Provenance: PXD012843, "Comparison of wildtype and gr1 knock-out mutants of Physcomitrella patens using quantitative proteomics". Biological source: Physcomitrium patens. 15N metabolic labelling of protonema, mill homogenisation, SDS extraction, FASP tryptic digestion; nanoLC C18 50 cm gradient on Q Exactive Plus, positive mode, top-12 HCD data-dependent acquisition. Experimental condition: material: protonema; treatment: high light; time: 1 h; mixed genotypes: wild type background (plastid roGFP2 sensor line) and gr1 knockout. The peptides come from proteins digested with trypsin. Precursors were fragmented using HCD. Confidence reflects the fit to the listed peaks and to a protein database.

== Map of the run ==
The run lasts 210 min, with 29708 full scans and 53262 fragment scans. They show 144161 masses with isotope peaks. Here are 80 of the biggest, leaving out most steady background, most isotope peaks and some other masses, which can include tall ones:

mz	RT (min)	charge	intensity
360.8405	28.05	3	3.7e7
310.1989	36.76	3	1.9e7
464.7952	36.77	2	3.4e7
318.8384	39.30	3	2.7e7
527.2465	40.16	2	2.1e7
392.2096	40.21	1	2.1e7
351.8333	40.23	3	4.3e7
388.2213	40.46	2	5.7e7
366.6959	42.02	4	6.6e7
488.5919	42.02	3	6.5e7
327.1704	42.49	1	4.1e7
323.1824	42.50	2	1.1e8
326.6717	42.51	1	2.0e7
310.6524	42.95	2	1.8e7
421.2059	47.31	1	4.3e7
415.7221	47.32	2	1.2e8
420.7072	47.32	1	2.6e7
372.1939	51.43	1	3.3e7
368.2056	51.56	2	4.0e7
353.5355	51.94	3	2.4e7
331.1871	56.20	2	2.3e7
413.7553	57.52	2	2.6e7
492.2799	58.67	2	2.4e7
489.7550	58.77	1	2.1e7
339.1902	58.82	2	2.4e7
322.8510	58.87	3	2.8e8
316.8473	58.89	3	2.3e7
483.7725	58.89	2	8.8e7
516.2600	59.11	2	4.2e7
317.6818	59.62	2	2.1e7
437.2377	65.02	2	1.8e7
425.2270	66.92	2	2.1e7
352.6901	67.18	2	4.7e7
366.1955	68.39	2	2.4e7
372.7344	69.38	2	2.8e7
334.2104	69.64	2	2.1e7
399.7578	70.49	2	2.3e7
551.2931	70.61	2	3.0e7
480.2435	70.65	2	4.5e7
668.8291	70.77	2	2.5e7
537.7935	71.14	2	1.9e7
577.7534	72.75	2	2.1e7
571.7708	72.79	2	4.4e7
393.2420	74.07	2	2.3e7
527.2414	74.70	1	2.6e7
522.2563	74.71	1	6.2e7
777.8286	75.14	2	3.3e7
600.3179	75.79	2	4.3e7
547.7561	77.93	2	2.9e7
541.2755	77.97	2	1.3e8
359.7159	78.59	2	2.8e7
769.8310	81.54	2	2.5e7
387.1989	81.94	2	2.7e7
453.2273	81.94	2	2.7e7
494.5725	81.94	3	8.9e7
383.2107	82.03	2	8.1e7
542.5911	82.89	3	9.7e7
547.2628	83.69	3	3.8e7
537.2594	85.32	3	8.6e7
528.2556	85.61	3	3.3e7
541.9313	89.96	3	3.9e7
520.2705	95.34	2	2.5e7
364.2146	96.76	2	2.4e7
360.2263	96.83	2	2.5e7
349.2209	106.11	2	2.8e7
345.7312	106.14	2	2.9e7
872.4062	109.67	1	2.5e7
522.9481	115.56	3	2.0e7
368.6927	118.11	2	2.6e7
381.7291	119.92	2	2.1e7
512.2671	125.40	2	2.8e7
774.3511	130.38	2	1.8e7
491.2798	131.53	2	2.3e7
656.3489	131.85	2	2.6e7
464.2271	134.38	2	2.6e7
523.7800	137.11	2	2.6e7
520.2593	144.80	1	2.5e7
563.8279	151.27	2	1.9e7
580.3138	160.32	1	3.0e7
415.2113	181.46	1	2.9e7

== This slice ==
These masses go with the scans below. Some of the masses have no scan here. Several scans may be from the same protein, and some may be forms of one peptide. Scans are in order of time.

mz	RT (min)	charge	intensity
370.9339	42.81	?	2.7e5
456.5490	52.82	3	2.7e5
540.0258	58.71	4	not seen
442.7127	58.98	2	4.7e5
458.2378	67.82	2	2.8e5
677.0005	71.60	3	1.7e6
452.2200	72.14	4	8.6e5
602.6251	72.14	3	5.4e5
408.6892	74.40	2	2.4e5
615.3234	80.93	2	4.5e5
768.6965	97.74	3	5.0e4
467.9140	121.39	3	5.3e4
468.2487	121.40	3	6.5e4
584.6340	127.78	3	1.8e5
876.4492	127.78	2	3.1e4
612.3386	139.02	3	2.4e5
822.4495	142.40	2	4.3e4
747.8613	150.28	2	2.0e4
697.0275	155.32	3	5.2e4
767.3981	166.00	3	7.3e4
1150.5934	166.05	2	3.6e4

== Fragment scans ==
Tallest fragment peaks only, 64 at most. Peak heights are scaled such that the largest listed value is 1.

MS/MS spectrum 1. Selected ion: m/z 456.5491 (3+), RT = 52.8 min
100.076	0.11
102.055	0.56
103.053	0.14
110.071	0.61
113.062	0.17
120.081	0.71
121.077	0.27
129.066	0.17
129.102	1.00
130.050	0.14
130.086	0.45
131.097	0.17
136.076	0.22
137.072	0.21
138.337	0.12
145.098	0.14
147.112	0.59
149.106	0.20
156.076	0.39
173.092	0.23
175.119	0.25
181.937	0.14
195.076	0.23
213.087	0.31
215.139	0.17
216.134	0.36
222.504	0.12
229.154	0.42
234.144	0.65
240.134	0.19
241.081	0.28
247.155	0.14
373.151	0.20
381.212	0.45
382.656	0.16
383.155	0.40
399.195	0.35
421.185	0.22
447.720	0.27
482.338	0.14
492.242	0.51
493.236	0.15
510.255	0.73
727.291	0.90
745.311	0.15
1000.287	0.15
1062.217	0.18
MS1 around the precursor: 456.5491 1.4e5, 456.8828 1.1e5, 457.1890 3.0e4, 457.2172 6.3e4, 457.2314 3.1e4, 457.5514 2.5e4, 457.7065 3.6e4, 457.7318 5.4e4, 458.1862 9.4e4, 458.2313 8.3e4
Likeliest peptide: EEEKNDIEFSK
P(correct): 0.99
Close rivals: none found
Fragment assignments:
y1-H2O 129.102
b6-H2O 727.291
y4 510.255
imm(F) 120.081
y2 234.144
y1 147.112
a1 102.055
y4-H2O 492.242
y1-NH3 130.086
y3 381.212
y2-H2O 216.134
b2-H2O 241.081
b7-NH3++ 421.185
b6++ 373.151

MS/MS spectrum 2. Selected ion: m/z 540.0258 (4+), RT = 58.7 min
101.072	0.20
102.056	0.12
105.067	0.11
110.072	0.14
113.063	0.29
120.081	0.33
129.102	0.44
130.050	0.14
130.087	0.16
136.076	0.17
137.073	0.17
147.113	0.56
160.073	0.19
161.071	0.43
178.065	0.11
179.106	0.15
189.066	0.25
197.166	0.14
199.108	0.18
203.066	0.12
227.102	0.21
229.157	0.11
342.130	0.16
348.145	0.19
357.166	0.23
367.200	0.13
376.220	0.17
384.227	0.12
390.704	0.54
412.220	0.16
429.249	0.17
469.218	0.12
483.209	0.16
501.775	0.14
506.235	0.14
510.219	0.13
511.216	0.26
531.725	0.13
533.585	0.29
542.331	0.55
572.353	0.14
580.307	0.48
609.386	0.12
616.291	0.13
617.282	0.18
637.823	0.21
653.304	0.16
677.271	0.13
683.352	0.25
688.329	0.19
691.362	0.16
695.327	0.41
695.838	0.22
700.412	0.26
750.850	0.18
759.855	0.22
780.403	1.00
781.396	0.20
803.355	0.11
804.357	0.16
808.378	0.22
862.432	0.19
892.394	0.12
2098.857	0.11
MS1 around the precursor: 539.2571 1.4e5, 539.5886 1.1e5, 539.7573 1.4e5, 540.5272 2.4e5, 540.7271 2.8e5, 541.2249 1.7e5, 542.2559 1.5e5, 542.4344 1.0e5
Likeliest peptide: KTAQLPEDDGTSDVQRPATK
P(correct): 0.90
Close rivals: none found
Fragment assignments:
y1 147.113
b5 542.331
y11++ 580.307
y1-H2O 129.102
y13++ 695.327
y6 700.412
y15++ 808.378
y14++ 759.855
y12++ 637.823
imm(Q) 101.072
y14-H2O++ 750.850
b4 429.249
internal PED 342.130
b4-NH3 412.220
y1-NH3 130.087
y5 572.353
imm(E) 102.056

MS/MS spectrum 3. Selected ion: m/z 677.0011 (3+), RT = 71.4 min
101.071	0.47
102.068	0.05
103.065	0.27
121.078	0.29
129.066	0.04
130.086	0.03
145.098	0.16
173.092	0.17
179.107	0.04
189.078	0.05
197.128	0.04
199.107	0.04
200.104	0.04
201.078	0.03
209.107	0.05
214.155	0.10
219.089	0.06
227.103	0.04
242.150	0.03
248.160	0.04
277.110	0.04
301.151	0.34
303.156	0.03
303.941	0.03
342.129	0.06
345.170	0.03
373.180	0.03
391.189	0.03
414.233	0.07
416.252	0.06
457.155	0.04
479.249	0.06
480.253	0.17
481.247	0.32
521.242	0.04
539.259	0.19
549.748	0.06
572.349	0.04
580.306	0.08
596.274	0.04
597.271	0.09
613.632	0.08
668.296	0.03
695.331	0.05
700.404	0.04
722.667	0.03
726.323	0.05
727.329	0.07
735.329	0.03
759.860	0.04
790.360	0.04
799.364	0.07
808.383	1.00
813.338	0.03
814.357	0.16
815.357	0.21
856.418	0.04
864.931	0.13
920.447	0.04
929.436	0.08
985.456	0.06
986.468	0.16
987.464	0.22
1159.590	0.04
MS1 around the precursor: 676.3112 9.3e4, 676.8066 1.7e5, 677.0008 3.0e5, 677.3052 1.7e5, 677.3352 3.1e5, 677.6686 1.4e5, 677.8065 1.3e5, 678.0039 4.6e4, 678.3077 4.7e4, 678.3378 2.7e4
Against scan 2, the neutral mass is about 128.09 Da lighter. Recurring here: that scan's y5, y6, y11++, y13++, y14++ and y15++. Moved by the same mass: scan 2's b4 to 301.151 (b3 here), b5 to 414.233 (b4 here).
Likeliest peptide: TAQLPEDDGTSDVQRPATK
P(correct): 0.99
Close rivals: none found
Fragment assignments:
y15++ 808.383
imm(Q) 101.071
b3 301.151
b2 173.092
a2 145.098
y16++ 864.931
y11++ 580.306
y15-H2O++ 799.364
b4 414.233
y4 416.252
internal PED 342.129
y13++ 695.331
internal PEDD 457.155
y6 700.404
y14++ 759.860
y11 1159.590
y2 248.160
y17-NH3++ 920.447
y16-NH3++ 856.418
y5 572.349
y1-NH3 130.086

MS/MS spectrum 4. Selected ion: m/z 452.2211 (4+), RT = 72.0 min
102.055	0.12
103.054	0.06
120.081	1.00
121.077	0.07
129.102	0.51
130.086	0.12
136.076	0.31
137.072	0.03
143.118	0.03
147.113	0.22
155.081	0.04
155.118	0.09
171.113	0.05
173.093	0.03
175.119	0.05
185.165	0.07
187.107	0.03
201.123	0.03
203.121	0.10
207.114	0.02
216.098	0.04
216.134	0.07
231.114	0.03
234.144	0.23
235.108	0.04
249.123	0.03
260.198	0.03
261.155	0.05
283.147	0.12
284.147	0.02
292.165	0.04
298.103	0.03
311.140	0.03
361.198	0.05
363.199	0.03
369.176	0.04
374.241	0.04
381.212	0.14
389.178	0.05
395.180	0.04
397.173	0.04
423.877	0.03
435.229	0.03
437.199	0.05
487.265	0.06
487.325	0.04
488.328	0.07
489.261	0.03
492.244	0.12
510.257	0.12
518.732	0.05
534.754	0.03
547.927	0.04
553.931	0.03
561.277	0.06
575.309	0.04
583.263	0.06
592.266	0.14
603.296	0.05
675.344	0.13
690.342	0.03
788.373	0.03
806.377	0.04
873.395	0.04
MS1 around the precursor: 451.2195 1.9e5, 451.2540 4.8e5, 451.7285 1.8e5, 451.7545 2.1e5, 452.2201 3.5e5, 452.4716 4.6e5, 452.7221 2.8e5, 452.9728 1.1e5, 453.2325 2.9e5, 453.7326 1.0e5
Against scan 1, the neutral mass is about 438.23 Da heavier. The peaks in common include scan 1's y1, y2, y3 and y4. Moved by the same mass, divided by the ion's charge: scan 1's b6++ to 592.266 (b9++ here).
Likeliest peptide: FYKEEEKNDIEFSK
P(correct): 0.99
Close rivals: none found
Fragment assignments:
imm(F) 120.081
y1-H2O 129.102
imm(Y) 136.076
y2 234.144
y1 147.113
y3 381.212
b9++ 592.266
y4-H2O 492.244
y1-NH3 130.086
a2 283.147
y4 510.257
imm(E) 102.055
y2-H2O 216.134
b9-H2O++ 583.263
b9+++ 395.180
internal YK 292.165
internal FS 235.108
b2 311.140
y3-H2O 363.199
b8++ 534.754
b13+++ 553.931
internal FS-CO 207.114

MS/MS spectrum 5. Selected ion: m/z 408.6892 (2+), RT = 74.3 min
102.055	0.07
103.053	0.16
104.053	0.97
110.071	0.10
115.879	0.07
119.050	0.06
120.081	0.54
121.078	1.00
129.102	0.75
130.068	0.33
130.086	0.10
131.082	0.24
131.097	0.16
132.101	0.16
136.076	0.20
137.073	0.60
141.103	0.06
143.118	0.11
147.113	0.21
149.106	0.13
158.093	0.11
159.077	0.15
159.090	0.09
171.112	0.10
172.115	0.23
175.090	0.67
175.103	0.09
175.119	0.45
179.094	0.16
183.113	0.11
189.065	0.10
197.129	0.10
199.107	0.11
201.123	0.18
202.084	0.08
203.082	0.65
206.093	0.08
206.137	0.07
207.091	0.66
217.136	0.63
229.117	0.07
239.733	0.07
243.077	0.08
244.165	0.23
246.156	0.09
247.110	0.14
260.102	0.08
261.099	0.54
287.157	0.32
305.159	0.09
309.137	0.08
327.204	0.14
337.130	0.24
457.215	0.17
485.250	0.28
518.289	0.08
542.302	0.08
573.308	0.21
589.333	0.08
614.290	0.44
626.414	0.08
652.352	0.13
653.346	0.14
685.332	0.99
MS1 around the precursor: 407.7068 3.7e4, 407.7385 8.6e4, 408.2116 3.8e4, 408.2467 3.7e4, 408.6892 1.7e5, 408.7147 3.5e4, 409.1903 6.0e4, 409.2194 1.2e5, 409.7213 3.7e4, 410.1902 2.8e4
Likeliest peptide: MAESHNK
P(correct): 0.60
Close rivals: none found
Fragment assignments:
y6 685.332
imm(M) 104.053
y1-H2O 129.102
a2 175.090
b2 203.082
y5 614.290
y4 485.250
y1 147.113
imm(H) 110.071
y1-NH3 130.086
imm(E) 102.055

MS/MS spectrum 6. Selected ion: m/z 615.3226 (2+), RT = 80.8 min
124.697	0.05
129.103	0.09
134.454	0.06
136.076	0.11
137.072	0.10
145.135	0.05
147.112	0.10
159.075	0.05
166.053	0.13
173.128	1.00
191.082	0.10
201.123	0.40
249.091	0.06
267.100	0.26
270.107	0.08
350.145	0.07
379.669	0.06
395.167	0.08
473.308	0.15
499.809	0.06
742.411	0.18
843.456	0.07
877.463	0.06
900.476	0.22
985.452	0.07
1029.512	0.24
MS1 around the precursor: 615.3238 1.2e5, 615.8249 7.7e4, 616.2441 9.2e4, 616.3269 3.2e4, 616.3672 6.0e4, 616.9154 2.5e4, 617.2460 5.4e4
Likeliest peptide: SIEGTGPDGGIVK
P(correct): 0.99
Close rivals: none found
Fragment assignments:
a2 173.128
b2 201.123
y11 1029.512
y10 900.476
y8 742.411
y5 473.308
y1 147.112
y1-H2O 129.103
internal GPD 270.107
y9 843.456
internal GT 159.075

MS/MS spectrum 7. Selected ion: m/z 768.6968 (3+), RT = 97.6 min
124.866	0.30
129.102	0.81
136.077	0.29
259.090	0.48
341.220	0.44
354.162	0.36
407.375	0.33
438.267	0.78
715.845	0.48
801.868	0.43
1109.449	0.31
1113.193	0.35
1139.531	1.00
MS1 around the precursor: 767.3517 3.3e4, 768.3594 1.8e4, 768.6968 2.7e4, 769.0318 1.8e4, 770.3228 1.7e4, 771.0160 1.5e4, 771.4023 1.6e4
Likeliest peptide: EELESIGDYKPSGGGGDSSPPPK as its M+1 isotope
P(correct): 0.90
Close rivals: none found
Fragment assignments:
y13 1139.531
y1-H2O 129.102
y4 438.267
b2 259.090
y15++ 715.845
y3 341.220
y17++ 801.868
b3-H2O 354.162
imm(Y) 136.077

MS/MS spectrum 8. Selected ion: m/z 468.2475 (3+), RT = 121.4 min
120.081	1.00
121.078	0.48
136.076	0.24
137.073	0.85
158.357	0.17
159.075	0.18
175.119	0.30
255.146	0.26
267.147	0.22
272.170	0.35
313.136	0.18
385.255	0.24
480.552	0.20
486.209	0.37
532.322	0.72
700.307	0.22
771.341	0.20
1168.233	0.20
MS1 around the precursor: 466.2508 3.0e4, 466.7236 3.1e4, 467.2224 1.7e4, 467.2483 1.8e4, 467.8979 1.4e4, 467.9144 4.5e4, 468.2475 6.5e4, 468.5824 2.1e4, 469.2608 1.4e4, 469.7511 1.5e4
Likeliest peptide: HYGGAVDAVFLPR as its M+1 isotope
P(correct): 0.99
Close rivals: none found
Fragment assignments:
imm(F) 120.081
y4 532.322
b5 486.209
y2 272.170
y1 175.119
y2-NH3 255.146
imm(Y) 136.076
y3 385.255
b7 700.307
b8 771.341

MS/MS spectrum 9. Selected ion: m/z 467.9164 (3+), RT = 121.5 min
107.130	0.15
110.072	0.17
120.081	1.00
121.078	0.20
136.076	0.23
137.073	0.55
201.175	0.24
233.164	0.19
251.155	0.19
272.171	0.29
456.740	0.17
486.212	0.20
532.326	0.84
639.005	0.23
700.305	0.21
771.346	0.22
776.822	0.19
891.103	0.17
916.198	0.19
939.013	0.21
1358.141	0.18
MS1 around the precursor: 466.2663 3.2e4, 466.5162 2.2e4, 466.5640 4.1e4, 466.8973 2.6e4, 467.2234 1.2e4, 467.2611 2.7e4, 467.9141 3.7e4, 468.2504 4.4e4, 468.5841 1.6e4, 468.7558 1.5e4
Likeliest peptide: HYGGAVDAVFLPR
P(correct): 0.90
Close rivals: none found
Fragment assignments:
imm(F) 120.081
y4 532.326
y2 272.171
imm(Y) 136.076
b8 771.346
b7 700.305
b5 486.212
imm(H) 110.072

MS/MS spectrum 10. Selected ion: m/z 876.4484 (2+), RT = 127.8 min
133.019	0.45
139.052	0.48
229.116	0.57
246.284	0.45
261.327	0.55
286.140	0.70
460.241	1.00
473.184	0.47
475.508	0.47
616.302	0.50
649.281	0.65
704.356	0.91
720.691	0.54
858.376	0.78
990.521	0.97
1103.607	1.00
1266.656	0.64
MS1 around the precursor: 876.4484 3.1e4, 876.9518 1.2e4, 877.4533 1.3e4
Likeliest peptide: ADVEAYLASKPFPSEK
P(correct): 0.90
Close rivals: none found
Fragment assignments:
y4 460.241
y10 1103.607
y9 990.521
y6 704.356
b3 286.140
b6 649.281
y11 1266.656
internal VE 229.116

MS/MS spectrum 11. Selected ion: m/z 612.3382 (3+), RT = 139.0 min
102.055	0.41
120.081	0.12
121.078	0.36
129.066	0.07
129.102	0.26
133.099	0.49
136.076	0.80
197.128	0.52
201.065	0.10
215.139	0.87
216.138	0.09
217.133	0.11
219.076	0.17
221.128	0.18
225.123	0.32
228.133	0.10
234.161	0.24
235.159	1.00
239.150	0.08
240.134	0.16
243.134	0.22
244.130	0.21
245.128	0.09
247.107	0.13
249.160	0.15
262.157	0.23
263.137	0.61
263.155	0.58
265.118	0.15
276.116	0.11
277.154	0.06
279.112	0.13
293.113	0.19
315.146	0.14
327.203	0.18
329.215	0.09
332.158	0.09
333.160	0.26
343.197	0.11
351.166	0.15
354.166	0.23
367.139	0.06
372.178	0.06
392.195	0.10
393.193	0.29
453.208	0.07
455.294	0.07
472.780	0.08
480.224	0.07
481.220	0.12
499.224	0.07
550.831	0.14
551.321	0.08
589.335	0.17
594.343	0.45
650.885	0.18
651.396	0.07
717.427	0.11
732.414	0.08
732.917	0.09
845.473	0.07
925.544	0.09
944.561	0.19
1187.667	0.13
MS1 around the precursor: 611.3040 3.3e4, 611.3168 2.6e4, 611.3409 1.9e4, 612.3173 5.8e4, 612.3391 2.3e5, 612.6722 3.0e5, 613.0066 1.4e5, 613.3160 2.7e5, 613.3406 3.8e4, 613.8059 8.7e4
Likeliest peptide: ELEYLSGVVQKPTKPF
P(correct): 0.99
Close rivals: none found
Fragment assignments:
a2 215.139
imm(Y) 136.076
y2 263.137
y11++ 594.343
a1 102.055
b2-H2O 225.123
b3-H2O 354.166
b2 243.134
internal SGV 244.130
y8 944.561
internal VVQ 327.203
y12++ 650.885
y5 589.335
y10++ 550.831
y11 1187.667
imm(F) 120.081
y6 717.427
internal SGVV 343.197
y2-H2O 245.128
y13++ iso1 732.917
y13++ 732.414
y8++ 472.780
internal VVQK 455.294
y7 845.473
b3 372.178

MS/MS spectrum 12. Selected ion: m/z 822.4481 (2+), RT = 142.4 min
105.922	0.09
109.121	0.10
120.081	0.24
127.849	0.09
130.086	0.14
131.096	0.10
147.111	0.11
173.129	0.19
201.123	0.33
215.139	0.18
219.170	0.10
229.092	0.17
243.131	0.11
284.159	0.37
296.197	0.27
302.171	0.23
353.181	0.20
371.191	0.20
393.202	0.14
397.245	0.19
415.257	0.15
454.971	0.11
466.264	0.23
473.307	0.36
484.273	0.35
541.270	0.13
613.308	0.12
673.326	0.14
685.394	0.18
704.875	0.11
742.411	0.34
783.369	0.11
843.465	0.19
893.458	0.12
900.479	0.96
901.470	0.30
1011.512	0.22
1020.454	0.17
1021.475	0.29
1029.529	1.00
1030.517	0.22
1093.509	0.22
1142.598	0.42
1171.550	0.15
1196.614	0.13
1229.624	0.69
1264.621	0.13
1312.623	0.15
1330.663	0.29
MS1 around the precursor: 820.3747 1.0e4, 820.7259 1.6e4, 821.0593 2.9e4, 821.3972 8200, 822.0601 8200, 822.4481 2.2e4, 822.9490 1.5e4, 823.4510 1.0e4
Relative to scan 6, the neutral mass is about 414.25 Da heavier. Recurring here: that scan's y1, y5, y8, y9, y10 and y11.
Likeliest peptide: LSLTSIEGTGPDGGIVK
P(correct): 0.99
Close rivals: none found
Fragment assignments:
y11 1029.529
y10 900.479
y13 1229.624
y12 1142.598
internal SLT-H2O 284.159
y5 473.307
b5-H2O 484.273
y8 742.411
b2 201.123
y14 1330.663
b3-H2O 296.197
internal SLT 302.171
y11-H2O 1011.512
y9 843.465
a2 173.129
b4-H2O 397.245
internal LT 215.139
y7 685.394
b4 415.257
y1-NH3 130.086
internal IE 243.131
y1 147.111

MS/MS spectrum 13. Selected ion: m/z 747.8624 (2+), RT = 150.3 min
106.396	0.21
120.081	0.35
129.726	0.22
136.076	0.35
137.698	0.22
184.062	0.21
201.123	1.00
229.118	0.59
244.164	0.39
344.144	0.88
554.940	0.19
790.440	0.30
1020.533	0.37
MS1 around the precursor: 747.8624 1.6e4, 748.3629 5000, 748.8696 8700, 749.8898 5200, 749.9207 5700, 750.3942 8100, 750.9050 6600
Likeliest peptide: DLDMTETFGVAAPK
P(correct): 0.90
Close rivals: none found
Fragment assignments:
a2 201.123
b3 344.144
b2 229.118
y2 244.164
y10 1020.533
imm(F) 120.081
y8 790.440

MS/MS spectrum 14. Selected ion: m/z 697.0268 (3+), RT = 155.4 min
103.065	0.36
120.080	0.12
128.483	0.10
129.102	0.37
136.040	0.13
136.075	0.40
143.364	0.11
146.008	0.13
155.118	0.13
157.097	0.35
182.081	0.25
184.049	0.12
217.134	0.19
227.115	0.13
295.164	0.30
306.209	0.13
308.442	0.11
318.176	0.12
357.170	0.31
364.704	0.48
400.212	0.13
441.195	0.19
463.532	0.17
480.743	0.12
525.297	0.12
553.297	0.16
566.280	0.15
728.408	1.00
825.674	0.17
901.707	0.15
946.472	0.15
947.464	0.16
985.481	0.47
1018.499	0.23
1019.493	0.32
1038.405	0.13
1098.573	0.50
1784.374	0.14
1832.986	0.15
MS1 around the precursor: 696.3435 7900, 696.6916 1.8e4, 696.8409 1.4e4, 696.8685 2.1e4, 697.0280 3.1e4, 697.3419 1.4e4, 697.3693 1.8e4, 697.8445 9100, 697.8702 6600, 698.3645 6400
Likeliest peptide: GVAPIDDLSYTDIPNTQIR as its M+1 isotope
P(correct): 0.60
Close rivals: none found
Fragment assignments:
y6 728.408
y6++ 364.704
imm(Y) 136.075
a2 129.102
b2 157.097
internal PIDD 441.195
b6 553.297

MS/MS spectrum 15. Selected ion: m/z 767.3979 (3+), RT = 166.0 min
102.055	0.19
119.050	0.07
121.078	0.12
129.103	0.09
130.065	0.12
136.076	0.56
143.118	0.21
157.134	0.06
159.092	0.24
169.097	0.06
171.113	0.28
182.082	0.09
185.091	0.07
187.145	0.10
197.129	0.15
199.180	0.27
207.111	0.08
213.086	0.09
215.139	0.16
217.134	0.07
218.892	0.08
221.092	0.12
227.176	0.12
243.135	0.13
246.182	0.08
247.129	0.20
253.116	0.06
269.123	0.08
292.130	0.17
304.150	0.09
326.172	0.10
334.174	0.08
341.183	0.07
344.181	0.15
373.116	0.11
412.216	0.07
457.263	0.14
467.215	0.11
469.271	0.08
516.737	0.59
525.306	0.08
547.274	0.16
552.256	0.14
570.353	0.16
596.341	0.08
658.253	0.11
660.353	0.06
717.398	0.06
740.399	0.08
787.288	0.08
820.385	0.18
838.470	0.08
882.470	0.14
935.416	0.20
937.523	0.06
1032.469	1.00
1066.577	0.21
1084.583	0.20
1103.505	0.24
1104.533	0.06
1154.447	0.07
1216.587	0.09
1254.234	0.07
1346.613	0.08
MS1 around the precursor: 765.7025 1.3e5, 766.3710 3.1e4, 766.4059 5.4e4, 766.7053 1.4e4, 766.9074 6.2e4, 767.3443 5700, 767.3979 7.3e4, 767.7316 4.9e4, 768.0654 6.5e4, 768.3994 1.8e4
Likeliest peptide: LTELLGQTVELAPDC(cam)IGDEVK
P(correct): 0.99
Close rivals: none found
Fragment assignments:
y9 1032.469
y9++ 516.737
internal LG 171.113
internal LL-CO 199.180
y10 1103.505
internal LG-CO 143.118
b10-H2O 1066.577
b10 1084.583
y8 935.416
imm(E) 102.055
y7 820.385
y5 547.274
b5 570.353
b2 215.139
b2-H2O 197.129
b3 344.181
b4 457.263
y10++ 552.256
internal EL 243.135
internal LL 227.176
internal PDC(cam) 373.116
internal PDC(cam)IGD 658.253
b3-H2O 326.172
a2 187.145
internal PD 213.086
y11 1216.587
y1-H2O 129.103
y2 246.182
b8-H2O 838.470
internal PD-CO 185.091
internal AP 169.097
y6 660.353

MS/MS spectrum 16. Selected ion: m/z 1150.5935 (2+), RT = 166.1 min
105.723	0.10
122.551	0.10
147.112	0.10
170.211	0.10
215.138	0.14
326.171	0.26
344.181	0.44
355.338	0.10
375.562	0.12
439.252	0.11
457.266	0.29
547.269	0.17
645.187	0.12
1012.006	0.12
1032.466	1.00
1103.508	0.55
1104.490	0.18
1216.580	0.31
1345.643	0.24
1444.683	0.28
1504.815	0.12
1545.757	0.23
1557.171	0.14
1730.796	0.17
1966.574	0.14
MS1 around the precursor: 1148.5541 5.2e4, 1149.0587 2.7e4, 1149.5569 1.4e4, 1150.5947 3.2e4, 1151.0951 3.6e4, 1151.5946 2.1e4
Same neutral mass as scan 15, at another charge and at about the same time. The peaks in common include that scan's b2, b3, b4, y5, y9, y10 and y11.
Likeliest peptide: LTELLGQTVELAPDC(cam)IGDEVK
P(correct): 0.99
Close rivals: none found
Fragment assignments:
y9 1032.466
y10 1103.508
b3 344.181
y11 1216.580
b4 457.266
y13 1444.683
b3-H2O 326.171
y12 1345.643
y14 1545.757
y16 1730.796
y5 547.269
b2 215.138
b4-H2O 439.252
y1 147.112

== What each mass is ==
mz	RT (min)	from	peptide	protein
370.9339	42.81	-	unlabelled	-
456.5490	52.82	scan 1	EEEKNDIEFSK	Phosphoglycerate kinase (A0A7I4AIP7)
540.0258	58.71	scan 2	KTAQLPEDDGTSDVQRPATK	Phosphoglycerate kinase (A0A7I4AIP7)
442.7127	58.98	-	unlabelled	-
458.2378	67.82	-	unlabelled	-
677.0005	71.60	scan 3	TAQLPEDDGTSDVQRPATK	Phosphoglycerate kinase (A0A7I4AIP7)
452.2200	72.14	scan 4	FYKEEEKNDIEFSK	Phosphoglycerate kinase (A0A7I4AIP7)
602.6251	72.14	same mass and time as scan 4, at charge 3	FYKEEEKNDIEFSK	Phosphoglycerate kinase (A0A7I4AIP7)
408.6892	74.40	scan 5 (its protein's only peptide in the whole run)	MAESHNK (uncertain)	Uncharacterized protein (A0A2K1IU37), if the peptide is right (rests on one peptide)
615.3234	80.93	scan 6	SIEGTGPDGGIVK	Acetyltransferase component of pyruvate dehydrogenase complex (A0A2K1K3I3)
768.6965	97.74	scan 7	EELESIGDYKPSGGGGDSSPPPK as its M+1 isotope	Acetyltransferase component of pyruvate dehydrogenase complex (A0A2K1K3I3)
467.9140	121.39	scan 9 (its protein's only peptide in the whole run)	HYGGAVDAVFLPR	Importin N-terminal domain-containing protein (A0A2K1JUE4) (rests on one peptide)
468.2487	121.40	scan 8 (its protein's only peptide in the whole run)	HYGGAVDAVFLPR as its M+1 isotope	Importin N-terminal domain-containing protein (A0A2K1JUE4) (rests on one peptide)
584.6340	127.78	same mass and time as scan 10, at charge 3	ADVEAYLASKPFPSEK	Acetyltransferase component of pyruvate dehydrogenase complex (A0A2K1K3I3)
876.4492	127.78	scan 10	ADVEAYLASKPFPSEK	Acetyltransferase component of pyruvate dehydrogenase complex (A0A2K1K3I3)
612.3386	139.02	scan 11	ELEYLSGVVQKPTKPF	Phosphoglycerate kinase (A0A7I4AIP7)
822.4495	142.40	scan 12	LSLTSIEGTGPDGGIVK	Acetyltransferase component of pyruvate dehydrogenase complex (A0A2K1K3I3)
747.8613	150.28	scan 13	DLDMTETFGVAAPK	Cytochrome P450 (A9TW51)
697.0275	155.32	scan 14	GVAPIDDLSYTDIPNTQIR as its M+1 isotope (uncertain)	Acetyltransferase component of pyruvate dehydrogenase complex (A0A2K1K3I3), if the peptide is right
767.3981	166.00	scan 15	LTELLGQTVELAPDC(cam)IGDEVK	Phosphoglycerate kinase (A0A7I4AIP7)
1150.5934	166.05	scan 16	LTELLGQTVELAPDC(cam)IGDEVK	Phosphoglycerate kinase (A0A7I4AIP7)

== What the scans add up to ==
- Scans 1, 2, 3, 4, 11, 15 and 16: 6 peptides of Phosphoglycerate kinase (LOC112290663, A0A7I4AIP7). These scans cover residues 171-190, 276-296, 315-328 and 371-386 of its 597 residues.
- Scans 6, 7, 10 and 12: 4 peptides of Acetyltransferase component of pyruvate dehydrogenase complex (LOC112286355, A0A2K1K3I3). These scans cover residues 179-201 and 256-288 of its 549 residues. Scan 14 may belong here too.